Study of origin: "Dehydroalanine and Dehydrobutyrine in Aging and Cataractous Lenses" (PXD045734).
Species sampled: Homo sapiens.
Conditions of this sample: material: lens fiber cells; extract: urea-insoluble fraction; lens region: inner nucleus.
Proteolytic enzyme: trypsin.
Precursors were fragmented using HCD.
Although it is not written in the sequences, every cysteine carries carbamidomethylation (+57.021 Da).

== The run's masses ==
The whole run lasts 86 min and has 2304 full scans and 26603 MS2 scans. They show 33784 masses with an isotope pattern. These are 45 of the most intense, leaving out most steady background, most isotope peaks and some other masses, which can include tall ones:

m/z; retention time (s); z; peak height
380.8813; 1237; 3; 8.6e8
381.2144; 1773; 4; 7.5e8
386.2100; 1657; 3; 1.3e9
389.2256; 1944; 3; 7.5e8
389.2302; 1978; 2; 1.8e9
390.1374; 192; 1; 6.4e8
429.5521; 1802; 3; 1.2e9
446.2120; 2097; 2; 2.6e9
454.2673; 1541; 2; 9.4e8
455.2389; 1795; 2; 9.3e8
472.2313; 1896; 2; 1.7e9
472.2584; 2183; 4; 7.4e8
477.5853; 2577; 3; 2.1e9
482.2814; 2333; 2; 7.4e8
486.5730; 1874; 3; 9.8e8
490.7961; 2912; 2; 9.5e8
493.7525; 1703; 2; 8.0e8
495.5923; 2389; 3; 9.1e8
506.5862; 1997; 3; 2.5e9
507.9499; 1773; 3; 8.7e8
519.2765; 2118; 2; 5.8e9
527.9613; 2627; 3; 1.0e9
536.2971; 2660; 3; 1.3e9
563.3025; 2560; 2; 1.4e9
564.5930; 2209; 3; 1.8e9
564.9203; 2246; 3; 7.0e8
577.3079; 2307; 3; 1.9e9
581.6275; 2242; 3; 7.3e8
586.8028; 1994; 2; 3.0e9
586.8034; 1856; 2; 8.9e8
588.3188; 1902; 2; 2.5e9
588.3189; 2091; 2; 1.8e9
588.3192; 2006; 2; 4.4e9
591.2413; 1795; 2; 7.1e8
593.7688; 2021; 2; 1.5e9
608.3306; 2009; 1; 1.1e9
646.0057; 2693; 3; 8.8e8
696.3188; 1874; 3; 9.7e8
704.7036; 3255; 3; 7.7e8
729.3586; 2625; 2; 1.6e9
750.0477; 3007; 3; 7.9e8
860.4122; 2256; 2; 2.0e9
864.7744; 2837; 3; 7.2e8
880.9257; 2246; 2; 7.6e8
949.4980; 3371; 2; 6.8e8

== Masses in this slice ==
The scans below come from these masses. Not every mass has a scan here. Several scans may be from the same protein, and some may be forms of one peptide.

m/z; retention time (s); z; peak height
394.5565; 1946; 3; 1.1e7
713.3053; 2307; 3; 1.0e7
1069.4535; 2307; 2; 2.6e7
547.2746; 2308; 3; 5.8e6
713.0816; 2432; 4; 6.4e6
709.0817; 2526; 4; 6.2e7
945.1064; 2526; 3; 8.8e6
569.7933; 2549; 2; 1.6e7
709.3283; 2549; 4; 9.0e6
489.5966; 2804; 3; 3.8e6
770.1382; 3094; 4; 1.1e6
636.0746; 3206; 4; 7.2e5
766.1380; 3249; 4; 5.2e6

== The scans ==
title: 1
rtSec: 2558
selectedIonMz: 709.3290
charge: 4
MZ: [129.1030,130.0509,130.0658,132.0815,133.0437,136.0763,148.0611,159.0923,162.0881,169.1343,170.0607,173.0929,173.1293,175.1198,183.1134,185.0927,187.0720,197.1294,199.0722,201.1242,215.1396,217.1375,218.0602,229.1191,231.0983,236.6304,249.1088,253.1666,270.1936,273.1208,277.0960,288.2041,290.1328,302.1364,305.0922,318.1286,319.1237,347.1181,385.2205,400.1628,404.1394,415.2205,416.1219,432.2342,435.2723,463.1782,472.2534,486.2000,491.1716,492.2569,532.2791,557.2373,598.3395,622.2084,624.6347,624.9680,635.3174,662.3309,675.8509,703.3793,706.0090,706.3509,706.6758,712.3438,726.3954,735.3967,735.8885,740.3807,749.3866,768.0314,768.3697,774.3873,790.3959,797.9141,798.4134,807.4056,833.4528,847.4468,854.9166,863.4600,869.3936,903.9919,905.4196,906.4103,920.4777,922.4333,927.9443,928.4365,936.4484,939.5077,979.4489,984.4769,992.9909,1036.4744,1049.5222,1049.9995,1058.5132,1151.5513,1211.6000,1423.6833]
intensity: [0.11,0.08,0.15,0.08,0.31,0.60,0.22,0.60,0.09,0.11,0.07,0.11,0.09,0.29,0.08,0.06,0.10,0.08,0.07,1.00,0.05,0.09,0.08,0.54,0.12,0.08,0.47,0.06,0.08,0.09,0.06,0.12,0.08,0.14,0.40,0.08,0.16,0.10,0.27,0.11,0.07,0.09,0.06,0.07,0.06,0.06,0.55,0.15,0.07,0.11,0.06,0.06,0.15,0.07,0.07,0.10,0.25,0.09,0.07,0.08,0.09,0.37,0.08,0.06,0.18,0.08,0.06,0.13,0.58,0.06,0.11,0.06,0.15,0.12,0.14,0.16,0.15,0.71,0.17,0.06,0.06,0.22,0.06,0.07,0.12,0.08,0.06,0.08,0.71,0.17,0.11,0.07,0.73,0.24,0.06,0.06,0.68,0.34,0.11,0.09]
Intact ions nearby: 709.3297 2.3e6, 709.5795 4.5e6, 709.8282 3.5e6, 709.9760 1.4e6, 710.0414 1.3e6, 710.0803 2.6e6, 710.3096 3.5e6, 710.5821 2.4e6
Peak identities: y1 +R 175.1198, y2 +L 288.2041, y3 +F 435.2723, y4 +Y 598.3395, y5 +Q 726.3954, y6 +H 863.4600, y6^2 432.2342, y7 +G 920.4777, y8 +Q(deam) 1049.5222, y11 +PNY 1423.6833, y11^2 712.3438, y12^2 +R 790.3959, y13^2 +E 854.9166, y14^2 +Y 936.4484, y14^3 624.6347, y15^2 +I 992.9909, y15^3 662.3309, y16^2 +M 1058.5132, y16^3 706.0090, y17^2 +W 1151.5513, y17^3 768.0314, y20^3 +SGC 869.3936, b2 +VE 229.1191, y2-H2O 270.1936, y15-NH3^2 984.4769, y16-NH3^2 1049.9995, a2 201.1242, int(Q(deam)G) 187.0720, int(GC) 218.0602, int(WM-CO) 290.1328, int(SGC) 305.0922, int(WM) 318.1286, int(CW-CO) 319.1237, int(CW) 347.1181, int(GCW) 404.1394, int(SGCW) 491.1716, imm C(cam) 133.0437, imm Y 136.0763, imm W 159.0923, y14^3 isotope 624.9680, y17^3 isotope 768.3697
Rank 1: VESGCWMIYERPNYQ(deam)GHQYFLR
Assignment confidence: low, 50%
Alternatives: VESGCWMIYERPN(deam)YQGHQYFLR [low, 45%]
Positional isomers that this scan does not fully resolve.
From: Gamma-crystallin B (CRYGB, P07316)

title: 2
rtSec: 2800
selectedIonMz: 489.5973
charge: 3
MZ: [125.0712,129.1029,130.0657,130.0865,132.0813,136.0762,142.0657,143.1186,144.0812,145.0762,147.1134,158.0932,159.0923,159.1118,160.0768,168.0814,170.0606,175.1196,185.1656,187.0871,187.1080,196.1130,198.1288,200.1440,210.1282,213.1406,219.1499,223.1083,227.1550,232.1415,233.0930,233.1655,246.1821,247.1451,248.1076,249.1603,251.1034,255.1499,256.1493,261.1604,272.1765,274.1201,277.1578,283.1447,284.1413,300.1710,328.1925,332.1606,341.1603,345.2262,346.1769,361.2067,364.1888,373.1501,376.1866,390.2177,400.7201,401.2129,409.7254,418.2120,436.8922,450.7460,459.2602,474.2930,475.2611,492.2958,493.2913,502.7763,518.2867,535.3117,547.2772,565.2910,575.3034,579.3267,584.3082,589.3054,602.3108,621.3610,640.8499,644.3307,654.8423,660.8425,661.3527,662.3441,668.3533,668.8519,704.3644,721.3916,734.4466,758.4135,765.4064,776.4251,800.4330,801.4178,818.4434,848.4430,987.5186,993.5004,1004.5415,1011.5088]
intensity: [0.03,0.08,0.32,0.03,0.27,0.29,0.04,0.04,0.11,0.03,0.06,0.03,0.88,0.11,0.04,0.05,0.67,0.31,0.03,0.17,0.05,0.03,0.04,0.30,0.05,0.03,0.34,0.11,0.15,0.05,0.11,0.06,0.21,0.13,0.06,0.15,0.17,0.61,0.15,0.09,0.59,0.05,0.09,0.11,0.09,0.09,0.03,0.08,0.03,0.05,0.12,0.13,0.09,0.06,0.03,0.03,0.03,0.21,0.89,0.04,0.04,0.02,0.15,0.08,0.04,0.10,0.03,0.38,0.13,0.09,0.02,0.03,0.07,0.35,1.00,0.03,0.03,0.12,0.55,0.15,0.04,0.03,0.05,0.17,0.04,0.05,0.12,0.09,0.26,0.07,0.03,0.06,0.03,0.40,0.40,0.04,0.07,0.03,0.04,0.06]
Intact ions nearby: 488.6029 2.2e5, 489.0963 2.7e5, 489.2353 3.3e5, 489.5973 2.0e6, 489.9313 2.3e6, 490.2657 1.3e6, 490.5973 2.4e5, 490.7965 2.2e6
Peak identities: y1 +R 175.1196, y4 +GFR 535.3117, y5 +W 721.3916, y6 +P 818.4434, y6^2 409.7254, y7^2 +V 459.2602, y8 +S 1004.5415, y8^2 502.7763, y9^2 +Y 584.3082, y10^2 +L 640.8499, b2 +WL 300.1710, y1-NH3 158.0932, y4-NH3 518.2867, y5-NH3 704.3644, y6-NH3 801.4178, y6-NH3^2 401.2129, y7-NH3^2 450.7460, y8-NH3 987.5186, y9-H2O^2 575.3034, a2 272.1765, int(SV-CO) 159.1118, int(SV) 187.1080, int(YS-CO) 223.1083, int(YS-H2O) 233.0930, int(LY-CO) 249.1603, int(YS) 251.1034, int(LY) 277.1578, int(PW) 284.1413, int(PWG) 341.1603, int(LYS-H2O) 346.1769, int(LYS) 364.1888, int(WGFR) 547.2772, int(PWGFR) 644.3307, imm Y 136.0762, imm W 159.0923
Rank 1: WLYSVPWGFRR
Assignment confidence: high, 99%
From: Lactase-like protein (LCTL, Q6UWM7)

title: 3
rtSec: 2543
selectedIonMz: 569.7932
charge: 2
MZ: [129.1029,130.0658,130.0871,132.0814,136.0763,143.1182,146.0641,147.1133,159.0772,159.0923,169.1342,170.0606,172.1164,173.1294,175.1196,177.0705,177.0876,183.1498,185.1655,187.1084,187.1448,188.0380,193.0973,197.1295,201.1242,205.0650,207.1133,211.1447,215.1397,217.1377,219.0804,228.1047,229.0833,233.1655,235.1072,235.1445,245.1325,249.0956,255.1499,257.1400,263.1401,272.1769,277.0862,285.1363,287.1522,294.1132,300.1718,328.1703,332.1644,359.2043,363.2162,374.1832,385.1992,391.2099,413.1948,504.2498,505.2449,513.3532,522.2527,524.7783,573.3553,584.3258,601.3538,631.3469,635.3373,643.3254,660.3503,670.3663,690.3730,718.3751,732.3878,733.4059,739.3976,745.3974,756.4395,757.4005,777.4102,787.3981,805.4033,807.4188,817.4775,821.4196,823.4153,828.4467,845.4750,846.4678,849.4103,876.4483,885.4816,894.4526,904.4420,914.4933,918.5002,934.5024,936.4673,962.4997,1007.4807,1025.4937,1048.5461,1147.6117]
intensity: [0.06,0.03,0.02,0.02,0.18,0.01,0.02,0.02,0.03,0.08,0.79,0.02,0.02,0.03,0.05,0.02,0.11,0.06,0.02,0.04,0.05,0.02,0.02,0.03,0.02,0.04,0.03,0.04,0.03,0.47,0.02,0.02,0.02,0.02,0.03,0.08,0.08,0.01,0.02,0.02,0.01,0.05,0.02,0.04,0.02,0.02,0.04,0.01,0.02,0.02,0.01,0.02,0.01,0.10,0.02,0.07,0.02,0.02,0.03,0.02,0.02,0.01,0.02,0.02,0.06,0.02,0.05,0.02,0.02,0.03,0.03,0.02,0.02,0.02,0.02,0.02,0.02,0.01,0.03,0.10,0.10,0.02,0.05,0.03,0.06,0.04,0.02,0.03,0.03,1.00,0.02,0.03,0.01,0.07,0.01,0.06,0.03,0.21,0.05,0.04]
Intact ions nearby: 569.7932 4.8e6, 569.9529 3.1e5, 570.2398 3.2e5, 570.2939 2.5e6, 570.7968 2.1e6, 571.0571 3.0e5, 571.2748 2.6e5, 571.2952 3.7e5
Peak identities: no ion series assigned
Rank 1: no reliable match

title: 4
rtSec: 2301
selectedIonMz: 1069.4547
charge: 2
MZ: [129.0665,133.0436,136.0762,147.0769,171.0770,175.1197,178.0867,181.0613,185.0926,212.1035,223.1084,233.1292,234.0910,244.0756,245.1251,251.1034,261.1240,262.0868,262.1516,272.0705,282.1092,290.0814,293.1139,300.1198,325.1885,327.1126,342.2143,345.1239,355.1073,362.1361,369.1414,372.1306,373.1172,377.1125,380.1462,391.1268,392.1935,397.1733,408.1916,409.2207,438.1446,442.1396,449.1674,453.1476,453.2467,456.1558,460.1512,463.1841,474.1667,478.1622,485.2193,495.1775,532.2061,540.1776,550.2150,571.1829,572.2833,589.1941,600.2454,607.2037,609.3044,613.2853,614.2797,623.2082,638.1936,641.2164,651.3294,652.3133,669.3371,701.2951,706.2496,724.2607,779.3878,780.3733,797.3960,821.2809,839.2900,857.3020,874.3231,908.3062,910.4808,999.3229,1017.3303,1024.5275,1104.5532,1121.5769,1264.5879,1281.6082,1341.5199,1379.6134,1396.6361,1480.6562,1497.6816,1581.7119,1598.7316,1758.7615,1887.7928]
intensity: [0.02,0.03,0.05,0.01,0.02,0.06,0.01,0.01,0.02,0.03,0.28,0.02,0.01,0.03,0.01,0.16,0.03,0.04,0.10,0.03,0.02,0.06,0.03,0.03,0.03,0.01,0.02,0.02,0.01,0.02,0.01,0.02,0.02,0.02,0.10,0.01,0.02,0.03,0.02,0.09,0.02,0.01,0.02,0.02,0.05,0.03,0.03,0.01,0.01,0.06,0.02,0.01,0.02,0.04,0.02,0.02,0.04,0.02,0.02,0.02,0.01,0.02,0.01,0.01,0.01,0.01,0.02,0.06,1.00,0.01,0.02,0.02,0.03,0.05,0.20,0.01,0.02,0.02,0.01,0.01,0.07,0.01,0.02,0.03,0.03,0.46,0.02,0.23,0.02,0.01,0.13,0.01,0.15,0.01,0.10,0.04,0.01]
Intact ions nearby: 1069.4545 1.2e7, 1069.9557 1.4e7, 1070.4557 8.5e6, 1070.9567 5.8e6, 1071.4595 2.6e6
Peak identities: y1 +R 175.1197, y2 +S 262.1516, y3 +F 409.2207, y4 +Y 572.2833, y5 +P 669.3371, y6 +Q 797.3960, y7 +L 910.4808, y8 +N 1024.5275, y9 +P 1121.5769, y10 +C 1281.6082, y11 +D 1396.6361, y12 +T 1497.6816, y13 +T 1598.7316, y14 +C 1758.7615, y15 +E 1887.7928, b2 +SY 251.1034, b3 +E 380.1462, b4 +C 540.1776, b7 +TTD 857.3020, b8 +C 1017.3303, b11 +PNL 1341.5199, y2-NH3 245.1251, y3-NH3 392.1935, y5-H2O 651.3294, y5-NH3 652.3133, y6-H2O 779.3878, y6-NH3 780.3733, y9-NH3 1104.5532, y10-NH3 1264.5879, y11-NH3 1379.6134, y12-NH3 1480.6562, y13-NH3 1581.7119, b3-H2O 362.1361, b6-H2O 724.2607, b7-H2O 839.2900, b8-H2O 999.3229, a2 223.1084, int(PN) 212.1035, int(PY-CO) 233.1292, int(CT-CO) 234.0910, int(CT-H2O) 244.0756, int(PY) 261.1240, int(CT) 262.0868, int(EC-H2O) 272.0705, int(EC) 290.0814, int(YE) 293.1139, int(PNL) 325.1885, int(DCP) 373.1172, int(TDC) 377.1125, int(ECT) 391.1268, int(PYF) 408.1916, int(YEC) 453.1476, int(PNLQ) 453.2467, int(TDCP) 474.1667, int(CTTD) 478.1622, int(CPNL) 485.2193, imm C(cam) 133.0436, imm Y 136.0762
Rank 1: SYECTTDCPNLQPYFSR
Assignment confidence: high, 99%
From: Gamma-crystallin B (CRYGB, P07316)

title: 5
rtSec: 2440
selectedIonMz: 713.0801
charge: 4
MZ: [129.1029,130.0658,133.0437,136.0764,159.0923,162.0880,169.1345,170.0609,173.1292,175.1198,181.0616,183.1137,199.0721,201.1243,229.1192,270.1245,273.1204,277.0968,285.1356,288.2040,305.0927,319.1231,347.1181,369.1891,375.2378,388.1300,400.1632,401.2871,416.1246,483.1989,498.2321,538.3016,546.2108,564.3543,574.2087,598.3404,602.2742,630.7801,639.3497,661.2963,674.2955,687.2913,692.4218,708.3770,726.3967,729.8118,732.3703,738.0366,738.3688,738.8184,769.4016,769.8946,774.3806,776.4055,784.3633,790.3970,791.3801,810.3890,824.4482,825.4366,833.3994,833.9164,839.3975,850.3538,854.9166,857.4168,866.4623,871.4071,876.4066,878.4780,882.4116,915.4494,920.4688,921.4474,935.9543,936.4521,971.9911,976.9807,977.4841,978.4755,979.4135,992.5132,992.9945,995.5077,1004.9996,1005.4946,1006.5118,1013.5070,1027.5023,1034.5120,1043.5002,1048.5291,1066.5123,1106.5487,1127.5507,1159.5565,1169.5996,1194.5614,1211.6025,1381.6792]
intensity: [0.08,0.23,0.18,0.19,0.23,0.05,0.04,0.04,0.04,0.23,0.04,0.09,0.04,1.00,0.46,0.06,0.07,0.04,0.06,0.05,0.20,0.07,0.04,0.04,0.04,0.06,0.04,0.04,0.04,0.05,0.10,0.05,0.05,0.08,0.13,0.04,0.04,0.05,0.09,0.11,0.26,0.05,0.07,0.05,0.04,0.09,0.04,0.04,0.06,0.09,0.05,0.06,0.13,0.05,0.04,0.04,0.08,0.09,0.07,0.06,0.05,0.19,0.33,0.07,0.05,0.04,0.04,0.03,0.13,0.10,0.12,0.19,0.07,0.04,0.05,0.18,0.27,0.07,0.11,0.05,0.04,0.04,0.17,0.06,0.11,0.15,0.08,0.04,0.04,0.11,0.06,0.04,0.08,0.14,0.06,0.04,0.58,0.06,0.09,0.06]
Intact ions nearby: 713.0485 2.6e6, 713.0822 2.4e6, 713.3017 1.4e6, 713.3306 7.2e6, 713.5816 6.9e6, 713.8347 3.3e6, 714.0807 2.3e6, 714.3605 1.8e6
Peak identities: y1 +R 175.1198, y2 +L 288.2040, y4 +YF 598.3404, y5 +Q 726.3967, y7 +GH 920.4688, y8 +Q 1048.5291, y9 +Y 1211.6025, y14^2 935.9543, y15^2 +I 992.5132, b2 +VE 229.1192, b8 979.4135, y9-NH3 1194.5614, a2 201.1243, int(SGC) 305.0927, imm C(cam) 133.0437, imm Y 136.0764, imm W 159.0923
Rank 1: VESGCWM(ox)IYERPNYQGHQYFLR
Assignment confidence: fairly high, 90%
From: Gamma-crystallin B (CRYGB, P07316)

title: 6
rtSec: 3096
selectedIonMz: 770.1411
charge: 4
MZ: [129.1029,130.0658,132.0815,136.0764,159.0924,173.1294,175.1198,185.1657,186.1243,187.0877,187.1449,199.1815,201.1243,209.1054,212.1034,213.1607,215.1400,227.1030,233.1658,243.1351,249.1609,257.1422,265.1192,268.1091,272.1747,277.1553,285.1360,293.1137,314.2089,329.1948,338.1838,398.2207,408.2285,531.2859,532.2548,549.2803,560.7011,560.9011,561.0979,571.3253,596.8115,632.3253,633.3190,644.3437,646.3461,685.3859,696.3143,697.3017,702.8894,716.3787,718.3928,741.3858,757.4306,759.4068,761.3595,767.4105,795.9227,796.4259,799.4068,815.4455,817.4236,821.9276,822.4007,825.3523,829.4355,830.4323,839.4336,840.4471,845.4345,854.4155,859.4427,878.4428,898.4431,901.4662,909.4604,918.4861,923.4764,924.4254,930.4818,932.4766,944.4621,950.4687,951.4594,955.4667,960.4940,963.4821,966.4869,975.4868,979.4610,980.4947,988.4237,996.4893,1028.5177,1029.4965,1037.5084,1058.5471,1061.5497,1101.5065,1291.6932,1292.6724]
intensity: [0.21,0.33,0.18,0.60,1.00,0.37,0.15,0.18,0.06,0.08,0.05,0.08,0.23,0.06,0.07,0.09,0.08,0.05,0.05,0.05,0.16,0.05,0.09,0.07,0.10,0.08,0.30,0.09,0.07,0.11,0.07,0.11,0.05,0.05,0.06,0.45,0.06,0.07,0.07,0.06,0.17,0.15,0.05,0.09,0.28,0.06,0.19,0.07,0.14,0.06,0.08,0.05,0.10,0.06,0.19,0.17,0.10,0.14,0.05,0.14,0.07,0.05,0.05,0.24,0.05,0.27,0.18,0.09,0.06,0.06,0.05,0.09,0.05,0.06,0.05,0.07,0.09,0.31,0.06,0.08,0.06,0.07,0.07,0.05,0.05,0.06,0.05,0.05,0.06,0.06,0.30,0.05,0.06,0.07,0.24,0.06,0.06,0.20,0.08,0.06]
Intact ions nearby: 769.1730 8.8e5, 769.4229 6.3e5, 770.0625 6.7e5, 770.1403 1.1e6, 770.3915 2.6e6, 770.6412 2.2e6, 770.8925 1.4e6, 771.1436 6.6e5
Peak identities: y1 +R 175.1198, y2 +Y 338.1838, y4 +PN 549.2803, y5 +M(ox) 696.3143, y6 +E 825.3523, y7 +Y 988.4237, y8 +L 1101.5065, b2 +FH 285.1360, b3 +L 398.2207, b10^2 596.8115, b11 +V 1291.6932, b11^2 646.3461, b12^2 +L 702.8894, b13^2 +E 767.4105, b14^2 +G 795.9227, b15^2 +S 839.4336, b16^2 +W 932.4766, y4-NH3 532.2548, y6-CH4SO 761.3595, y7-CH4SO 924.4254, y8-CH4SO 1037.5084, b15-H2O^2 830.4323, b16-H2O^2 923.4764, a2 257.1422, int(SL-CO) 173.1294, int(VL-CO) 185.1657, int(LT-CO) 187.1449, int(SL) 201.1243, int(PN) 212.1034, int(VL) 213.1607, int(LT) 215.1400, int(EI) 243.1351, int(LY-CO) 249.1609, int(YE-CO) 265.1192, int(LY) 277.1553, int(YE) 293.1137, imm Y 136.0764, imm W 159.0924, b14^2 isotope 796.4259
Rank 1: FHLTEIHSLNVLEGSWILYEM(ox)PNYR
Assignment confidence: high, 99%
From: Gamma-crystallin B (CRYGB, P07316)

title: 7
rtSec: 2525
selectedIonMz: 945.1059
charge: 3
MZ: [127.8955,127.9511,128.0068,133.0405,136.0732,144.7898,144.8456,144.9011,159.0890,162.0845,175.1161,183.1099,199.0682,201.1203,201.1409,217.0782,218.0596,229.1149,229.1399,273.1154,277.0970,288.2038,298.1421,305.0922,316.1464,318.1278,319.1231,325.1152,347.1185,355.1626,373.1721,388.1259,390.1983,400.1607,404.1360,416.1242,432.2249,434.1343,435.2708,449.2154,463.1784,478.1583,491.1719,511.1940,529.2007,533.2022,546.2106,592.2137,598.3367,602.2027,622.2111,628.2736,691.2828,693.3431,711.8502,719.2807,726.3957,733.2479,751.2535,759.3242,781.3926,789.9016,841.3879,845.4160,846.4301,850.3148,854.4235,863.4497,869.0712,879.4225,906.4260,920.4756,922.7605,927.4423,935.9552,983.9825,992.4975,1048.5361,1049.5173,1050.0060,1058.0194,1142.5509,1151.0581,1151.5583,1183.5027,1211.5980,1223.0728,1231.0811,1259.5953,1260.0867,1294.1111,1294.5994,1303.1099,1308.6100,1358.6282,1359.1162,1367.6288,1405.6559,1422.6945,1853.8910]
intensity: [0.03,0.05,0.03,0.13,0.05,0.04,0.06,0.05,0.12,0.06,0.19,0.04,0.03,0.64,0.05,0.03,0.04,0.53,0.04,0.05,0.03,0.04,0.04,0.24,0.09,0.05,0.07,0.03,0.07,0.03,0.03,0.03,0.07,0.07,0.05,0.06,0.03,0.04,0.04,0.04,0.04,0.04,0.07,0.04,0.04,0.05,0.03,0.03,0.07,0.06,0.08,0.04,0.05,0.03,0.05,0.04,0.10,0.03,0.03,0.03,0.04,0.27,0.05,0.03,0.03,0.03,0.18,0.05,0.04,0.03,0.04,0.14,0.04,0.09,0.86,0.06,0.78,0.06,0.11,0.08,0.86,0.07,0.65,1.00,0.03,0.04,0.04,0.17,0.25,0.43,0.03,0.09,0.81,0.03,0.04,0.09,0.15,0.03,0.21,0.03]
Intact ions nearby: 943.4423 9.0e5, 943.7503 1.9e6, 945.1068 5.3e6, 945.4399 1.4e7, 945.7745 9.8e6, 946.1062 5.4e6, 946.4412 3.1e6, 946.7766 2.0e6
Relative to scan 5, this peptide measures about 16.00 Da lighter. Shared peaks include scan 5's y2, y4, y5, y7, y8, y9, y14^2 and y15^2.
Peak identities: y2 +LR 288.2038, y3 +F 435.2708, y4 +Y 598.3367, y5 +Q 726.3957, y6 +H 863.4497, y6^2 432.2249, y7 +G 920.4756, y8 +Q 1048.5361, y9 +Y 1211.5980, y11 +PN 1422.6945, y11^2 711.8502, y12^2 +R 789.9016, y13^2 +E 854.4235, y14^2 +Y 935.9552, y15^2 +I 992.4975, y16^2 +M 1058.0194, y17^2 +W 1151.0581, y18^2 +C 1231.0811, y19^2 +G 1259.5953, y20^2 +S 1303.1099, y20^3 869.0712, y21^2 +E 1367.6288, b3 +VES 316.1464, b4 +G 373.1721, b5 +C 533.2022, b6 +W 719.2807, b7 +M 850.3148, y6-NH3 846.4301, y10-NH3 1308.6100, y11-NH3 1405.6559, y12-NH3^2 781.3926, y13-H2O^2 845.4160, y14-NH3 1853.8910, y14-NH3^2 927.4423, y15-NH3^2 983.9825, y17-NH3^2 1142.5509, y20-NH3^2 1294.5994, y21-H2O^2 1358.6282, y21-NH3^2 1359.1162, b3-H2O 298.1421, b4-H2O 355.1626, int(GC) 218.0596, int(SGC) 305.0922, int(WM) 318.1278, int(CW-CO) 319.1231, int(CW) 347.1185, int(ESGC) 434.1343, int(YER) 449.2154, int(CWM) 478.1583, int(SGCW) 491.1719, imm Y 136.0732, imm W 159.0890, y17^2 isotope 1151.5583, y19^2 isotope 1260.0867
Rank 1: VESGCWMIYERPNYQGHQYFLR
Assignment confidence: high, 99%
From: Gamma-crystallin B (CRYGB, P07316)

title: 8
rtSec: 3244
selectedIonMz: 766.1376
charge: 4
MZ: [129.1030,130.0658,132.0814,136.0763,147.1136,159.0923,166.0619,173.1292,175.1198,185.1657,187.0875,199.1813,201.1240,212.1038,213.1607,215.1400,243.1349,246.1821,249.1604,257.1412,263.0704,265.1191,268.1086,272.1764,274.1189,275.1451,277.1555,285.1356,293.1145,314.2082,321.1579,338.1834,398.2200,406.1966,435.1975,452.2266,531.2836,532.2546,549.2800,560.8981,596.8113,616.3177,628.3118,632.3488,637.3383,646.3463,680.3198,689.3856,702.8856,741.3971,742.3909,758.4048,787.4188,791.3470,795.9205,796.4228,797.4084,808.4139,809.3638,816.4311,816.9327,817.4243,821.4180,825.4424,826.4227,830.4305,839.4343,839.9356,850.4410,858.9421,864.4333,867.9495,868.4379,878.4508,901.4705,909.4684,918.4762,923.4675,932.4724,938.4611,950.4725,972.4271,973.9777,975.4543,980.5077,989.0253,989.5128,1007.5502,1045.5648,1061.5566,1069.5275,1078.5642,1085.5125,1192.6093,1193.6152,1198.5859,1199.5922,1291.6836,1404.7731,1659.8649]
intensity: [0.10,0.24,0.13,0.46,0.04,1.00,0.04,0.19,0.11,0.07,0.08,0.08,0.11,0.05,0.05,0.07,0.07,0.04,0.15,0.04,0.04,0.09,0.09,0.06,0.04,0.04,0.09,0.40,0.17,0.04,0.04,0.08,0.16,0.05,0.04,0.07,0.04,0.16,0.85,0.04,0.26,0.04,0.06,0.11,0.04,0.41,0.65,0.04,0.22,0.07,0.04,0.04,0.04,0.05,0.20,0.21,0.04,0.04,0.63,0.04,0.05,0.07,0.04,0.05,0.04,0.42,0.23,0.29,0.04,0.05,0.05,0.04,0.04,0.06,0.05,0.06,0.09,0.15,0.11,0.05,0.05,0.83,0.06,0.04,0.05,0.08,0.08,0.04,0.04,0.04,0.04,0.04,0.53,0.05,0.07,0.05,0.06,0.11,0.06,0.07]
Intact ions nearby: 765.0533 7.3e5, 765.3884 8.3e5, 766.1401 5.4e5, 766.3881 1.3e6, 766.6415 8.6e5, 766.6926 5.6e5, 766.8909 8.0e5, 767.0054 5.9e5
Relative to scan 6, the neutral mass is about 16.01 Da lighter. Recurring here: that scan's b11^2, b12^2, b14^2, b15^2, b16^2, y1, y2 and y4. Moved by the same mass: scan 6's y7 to 972.4271, y8 to 1085.5125.
Peak identities: y1 +R 175.1198, y2 +Y 338.1834, y3 +N 452.2266, y4 +P 549.2800, y4^2 275.1451, y5 +M 680.3198, y6 +E 809.3638, y7 +Y 972.4271, y8 +L 1085.5125, y9 +I 1198.5859, b2 +FH 285.1356, b3 +L 398.2200, b5 +TE 628.3118, b6 +I 741.3971, b7 +H 878.4508, b9 +SL 1078.5642, b10 +N 1192.6093, b10^2 596.8113, b11 +V 1291.6836, b11^2 646.3463, b12 +L 1404.7731, b12^2 702.8856, b14^2 +EG 795.9205, b15^2 +S 839.4343, b16^2 +W 932.4724, b17^2 +I 989.0253, b18^2 +L 1045.5648, y2-NH3 321.1579, y3-NH3 435.1975, y4-NH3 532.2546, y6-H2O 791.3470, b11-H2O^2 637.3383, b13-H2O^2 758.4048, b15-H2O 1659.8649, b15-H2O^2 830.4305, b16-H2O^2 923.4675, b17-NH3^2 980.5077, a2 257.1412, int(SL-CO) 173.1292, int(VL-CO) 185.1657, int(SL) 201.1240, int(PN) 212.1038, int(VL) 213.1607, int(LT) 215.1400, int(EI) 243.1349, int(LY-CO) 249.1604, int(YE-CO) 265.1191, int(SW) 274.1189, int(LY) 277.1555, int(YE) 293.1145, int(LYE) 406.1966, imm Y 136.0763, imm W 159.0923, b14^2 isotope 796.4228, b15^2 isotope 839.9356, b10 isotope 1193.6152, y9 isotope 1199.5922
Rank 1: FHLTEIHSLNVLEGSWILYEMPNYR
Assignment confidence: high, 99%
From: Gamma-crystallin B (CRYGB, P07316)

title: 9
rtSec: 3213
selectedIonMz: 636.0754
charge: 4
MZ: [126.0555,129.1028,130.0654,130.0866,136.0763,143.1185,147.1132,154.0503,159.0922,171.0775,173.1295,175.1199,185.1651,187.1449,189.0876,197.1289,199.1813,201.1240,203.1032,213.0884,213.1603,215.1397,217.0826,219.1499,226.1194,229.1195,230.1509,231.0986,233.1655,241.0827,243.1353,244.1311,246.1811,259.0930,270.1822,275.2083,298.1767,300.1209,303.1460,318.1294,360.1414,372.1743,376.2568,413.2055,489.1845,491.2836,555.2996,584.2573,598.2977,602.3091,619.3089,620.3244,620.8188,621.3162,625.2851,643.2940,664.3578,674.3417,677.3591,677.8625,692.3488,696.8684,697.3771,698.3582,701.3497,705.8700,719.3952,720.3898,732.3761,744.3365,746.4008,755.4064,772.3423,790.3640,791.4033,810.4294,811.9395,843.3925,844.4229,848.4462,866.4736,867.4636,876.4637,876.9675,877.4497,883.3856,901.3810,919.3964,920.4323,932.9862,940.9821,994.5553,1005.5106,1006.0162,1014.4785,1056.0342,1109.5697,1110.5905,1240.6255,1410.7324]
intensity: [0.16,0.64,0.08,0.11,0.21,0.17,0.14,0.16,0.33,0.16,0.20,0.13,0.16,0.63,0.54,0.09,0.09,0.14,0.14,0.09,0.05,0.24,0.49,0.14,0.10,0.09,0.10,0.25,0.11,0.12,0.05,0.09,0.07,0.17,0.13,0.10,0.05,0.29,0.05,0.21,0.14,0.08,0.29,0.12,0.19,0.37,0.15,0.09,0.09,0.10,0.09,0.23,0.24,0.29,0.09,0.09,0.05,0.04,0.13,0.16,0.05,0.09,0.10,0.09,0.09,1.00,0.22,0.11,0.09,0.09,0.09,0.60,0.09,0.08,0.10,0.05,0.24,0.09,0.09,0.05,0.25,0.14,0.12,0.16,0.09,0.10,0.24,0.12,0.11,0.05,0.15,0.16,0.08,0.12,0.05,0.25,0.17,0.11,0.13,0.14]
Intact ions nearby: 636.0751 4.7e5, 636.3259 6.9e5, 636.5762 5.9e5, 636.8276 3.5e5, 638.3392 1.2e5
Peak identities: y1 +K 147.1132, y2 +K 275.2083, y3 +T 376.2568, y4 +D 491.2836, y5 +E 620.3244, y6 +V 719.3952, y7 +F 866.4736, y8 +K 994.5553, y9^2 +N(deam) 555.2996, y10 +M 1240.6255, y10^2 620.8188, y11^2 +L 677.3591, y12 +G 1410.7324, y12^2 705.8700, y13^2 +V 755.4064, y14^2 +L 811.9395, y15^2 +E 876.4637, y16^2 +E 940.9821, y17^2 +E 1005.5106, y18^2 +T 1056.0342, b2 +SE 217.0826, b3 +T 318.1294, b8 919.3964, y1-H2O 129.1028, y1-NH3 130.0866, y5-H2O 602.3091, y7-H2O 848.4462, y12-H2O^2 696.8684, y13-H2O^2 746.4008, y15-H2O^2 867.4636, b3-H2O 300.1209, b4-H2O 413.2055, b6-H2O 643.2940, b7-H2O 772.3423, b8-H2O 901.3810, b9-H2O 1014.4785, a2 189.0876, int(LV-CO) 185.1651, int(TI-CO) 187.1449, int(TI-H2O) 197.1289, int(VE-CO) 201.1240, int(ET-CO) 203.1032, int(ET-H2O) 213.0884, int(LV) 213.1603, int(TI) 215.1397, int(VE) 229.1195, int(TK) 230.1509, int(ET) 231.0986, int(EE-H2O) 241.0827, int(EL) 243.1353, int(N(deam)K) 244.1311, int(EE) 259.0930, int(LVG) 270.1822, int(TEE) 360.1414, int(EEL) 372.1743, int(TEEE) 489.1845, y10^2 isotope 621.3162, y11^2 isotope 677.8625, y15^2 isotope 876.9675, y17^2 isotope 1006.0162
Rank 1: SETITEEELVGLMN(deam)KFVEDTKK
Assignment confidence: high, 99%
From: Carbonyl reductase [NADPH] 1 (CBR1, P16152)

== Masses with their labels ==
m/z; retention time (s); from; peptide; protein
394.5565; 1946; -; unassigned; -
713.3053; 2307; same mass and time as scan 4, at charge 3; SYECTTDCPNLQPYFSR; CRYGB
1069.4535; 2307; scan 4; SYECTTDCPNLQPYFSR; CRYGB
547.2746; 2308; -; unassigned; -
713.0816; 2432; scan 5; VESGCWM(ox)IYERPNYQGHQYFLR; CRYGB
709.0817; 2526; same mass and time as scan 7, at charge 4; VESGCWMIYERPNYQGHQYFLR; CRYGB
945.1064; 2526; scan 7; VESGCWMIYERPNYQGHQYFLR; CRYGB
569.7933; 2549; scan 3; unassigned; -
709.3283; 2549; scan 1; VESGCWMIYERPNYQ(deam)GHQYFLR (site uncertain); CRYGB
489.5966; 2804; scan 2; WLYSVPWGFRR; LCTL
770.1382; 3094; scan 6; FHLTEIHSLNVLEGSWILYEM(ox)PNYR; CRYGB
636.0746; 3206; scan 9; SETITEEELVGLMN(deam)KFVEDTKK; CBR1
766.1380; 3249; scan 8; FHLTEIHSLNVLEGSWILYEMPNYR; CRYGB

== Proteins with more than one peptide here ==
- Scans 1, 4, 5, 6, 7 and 8: 3 peptides of Gamma-crystallin B (CRYGB, P07316). These scans cover residues 16-32, 38-59 and 117-141 of its 175 residues.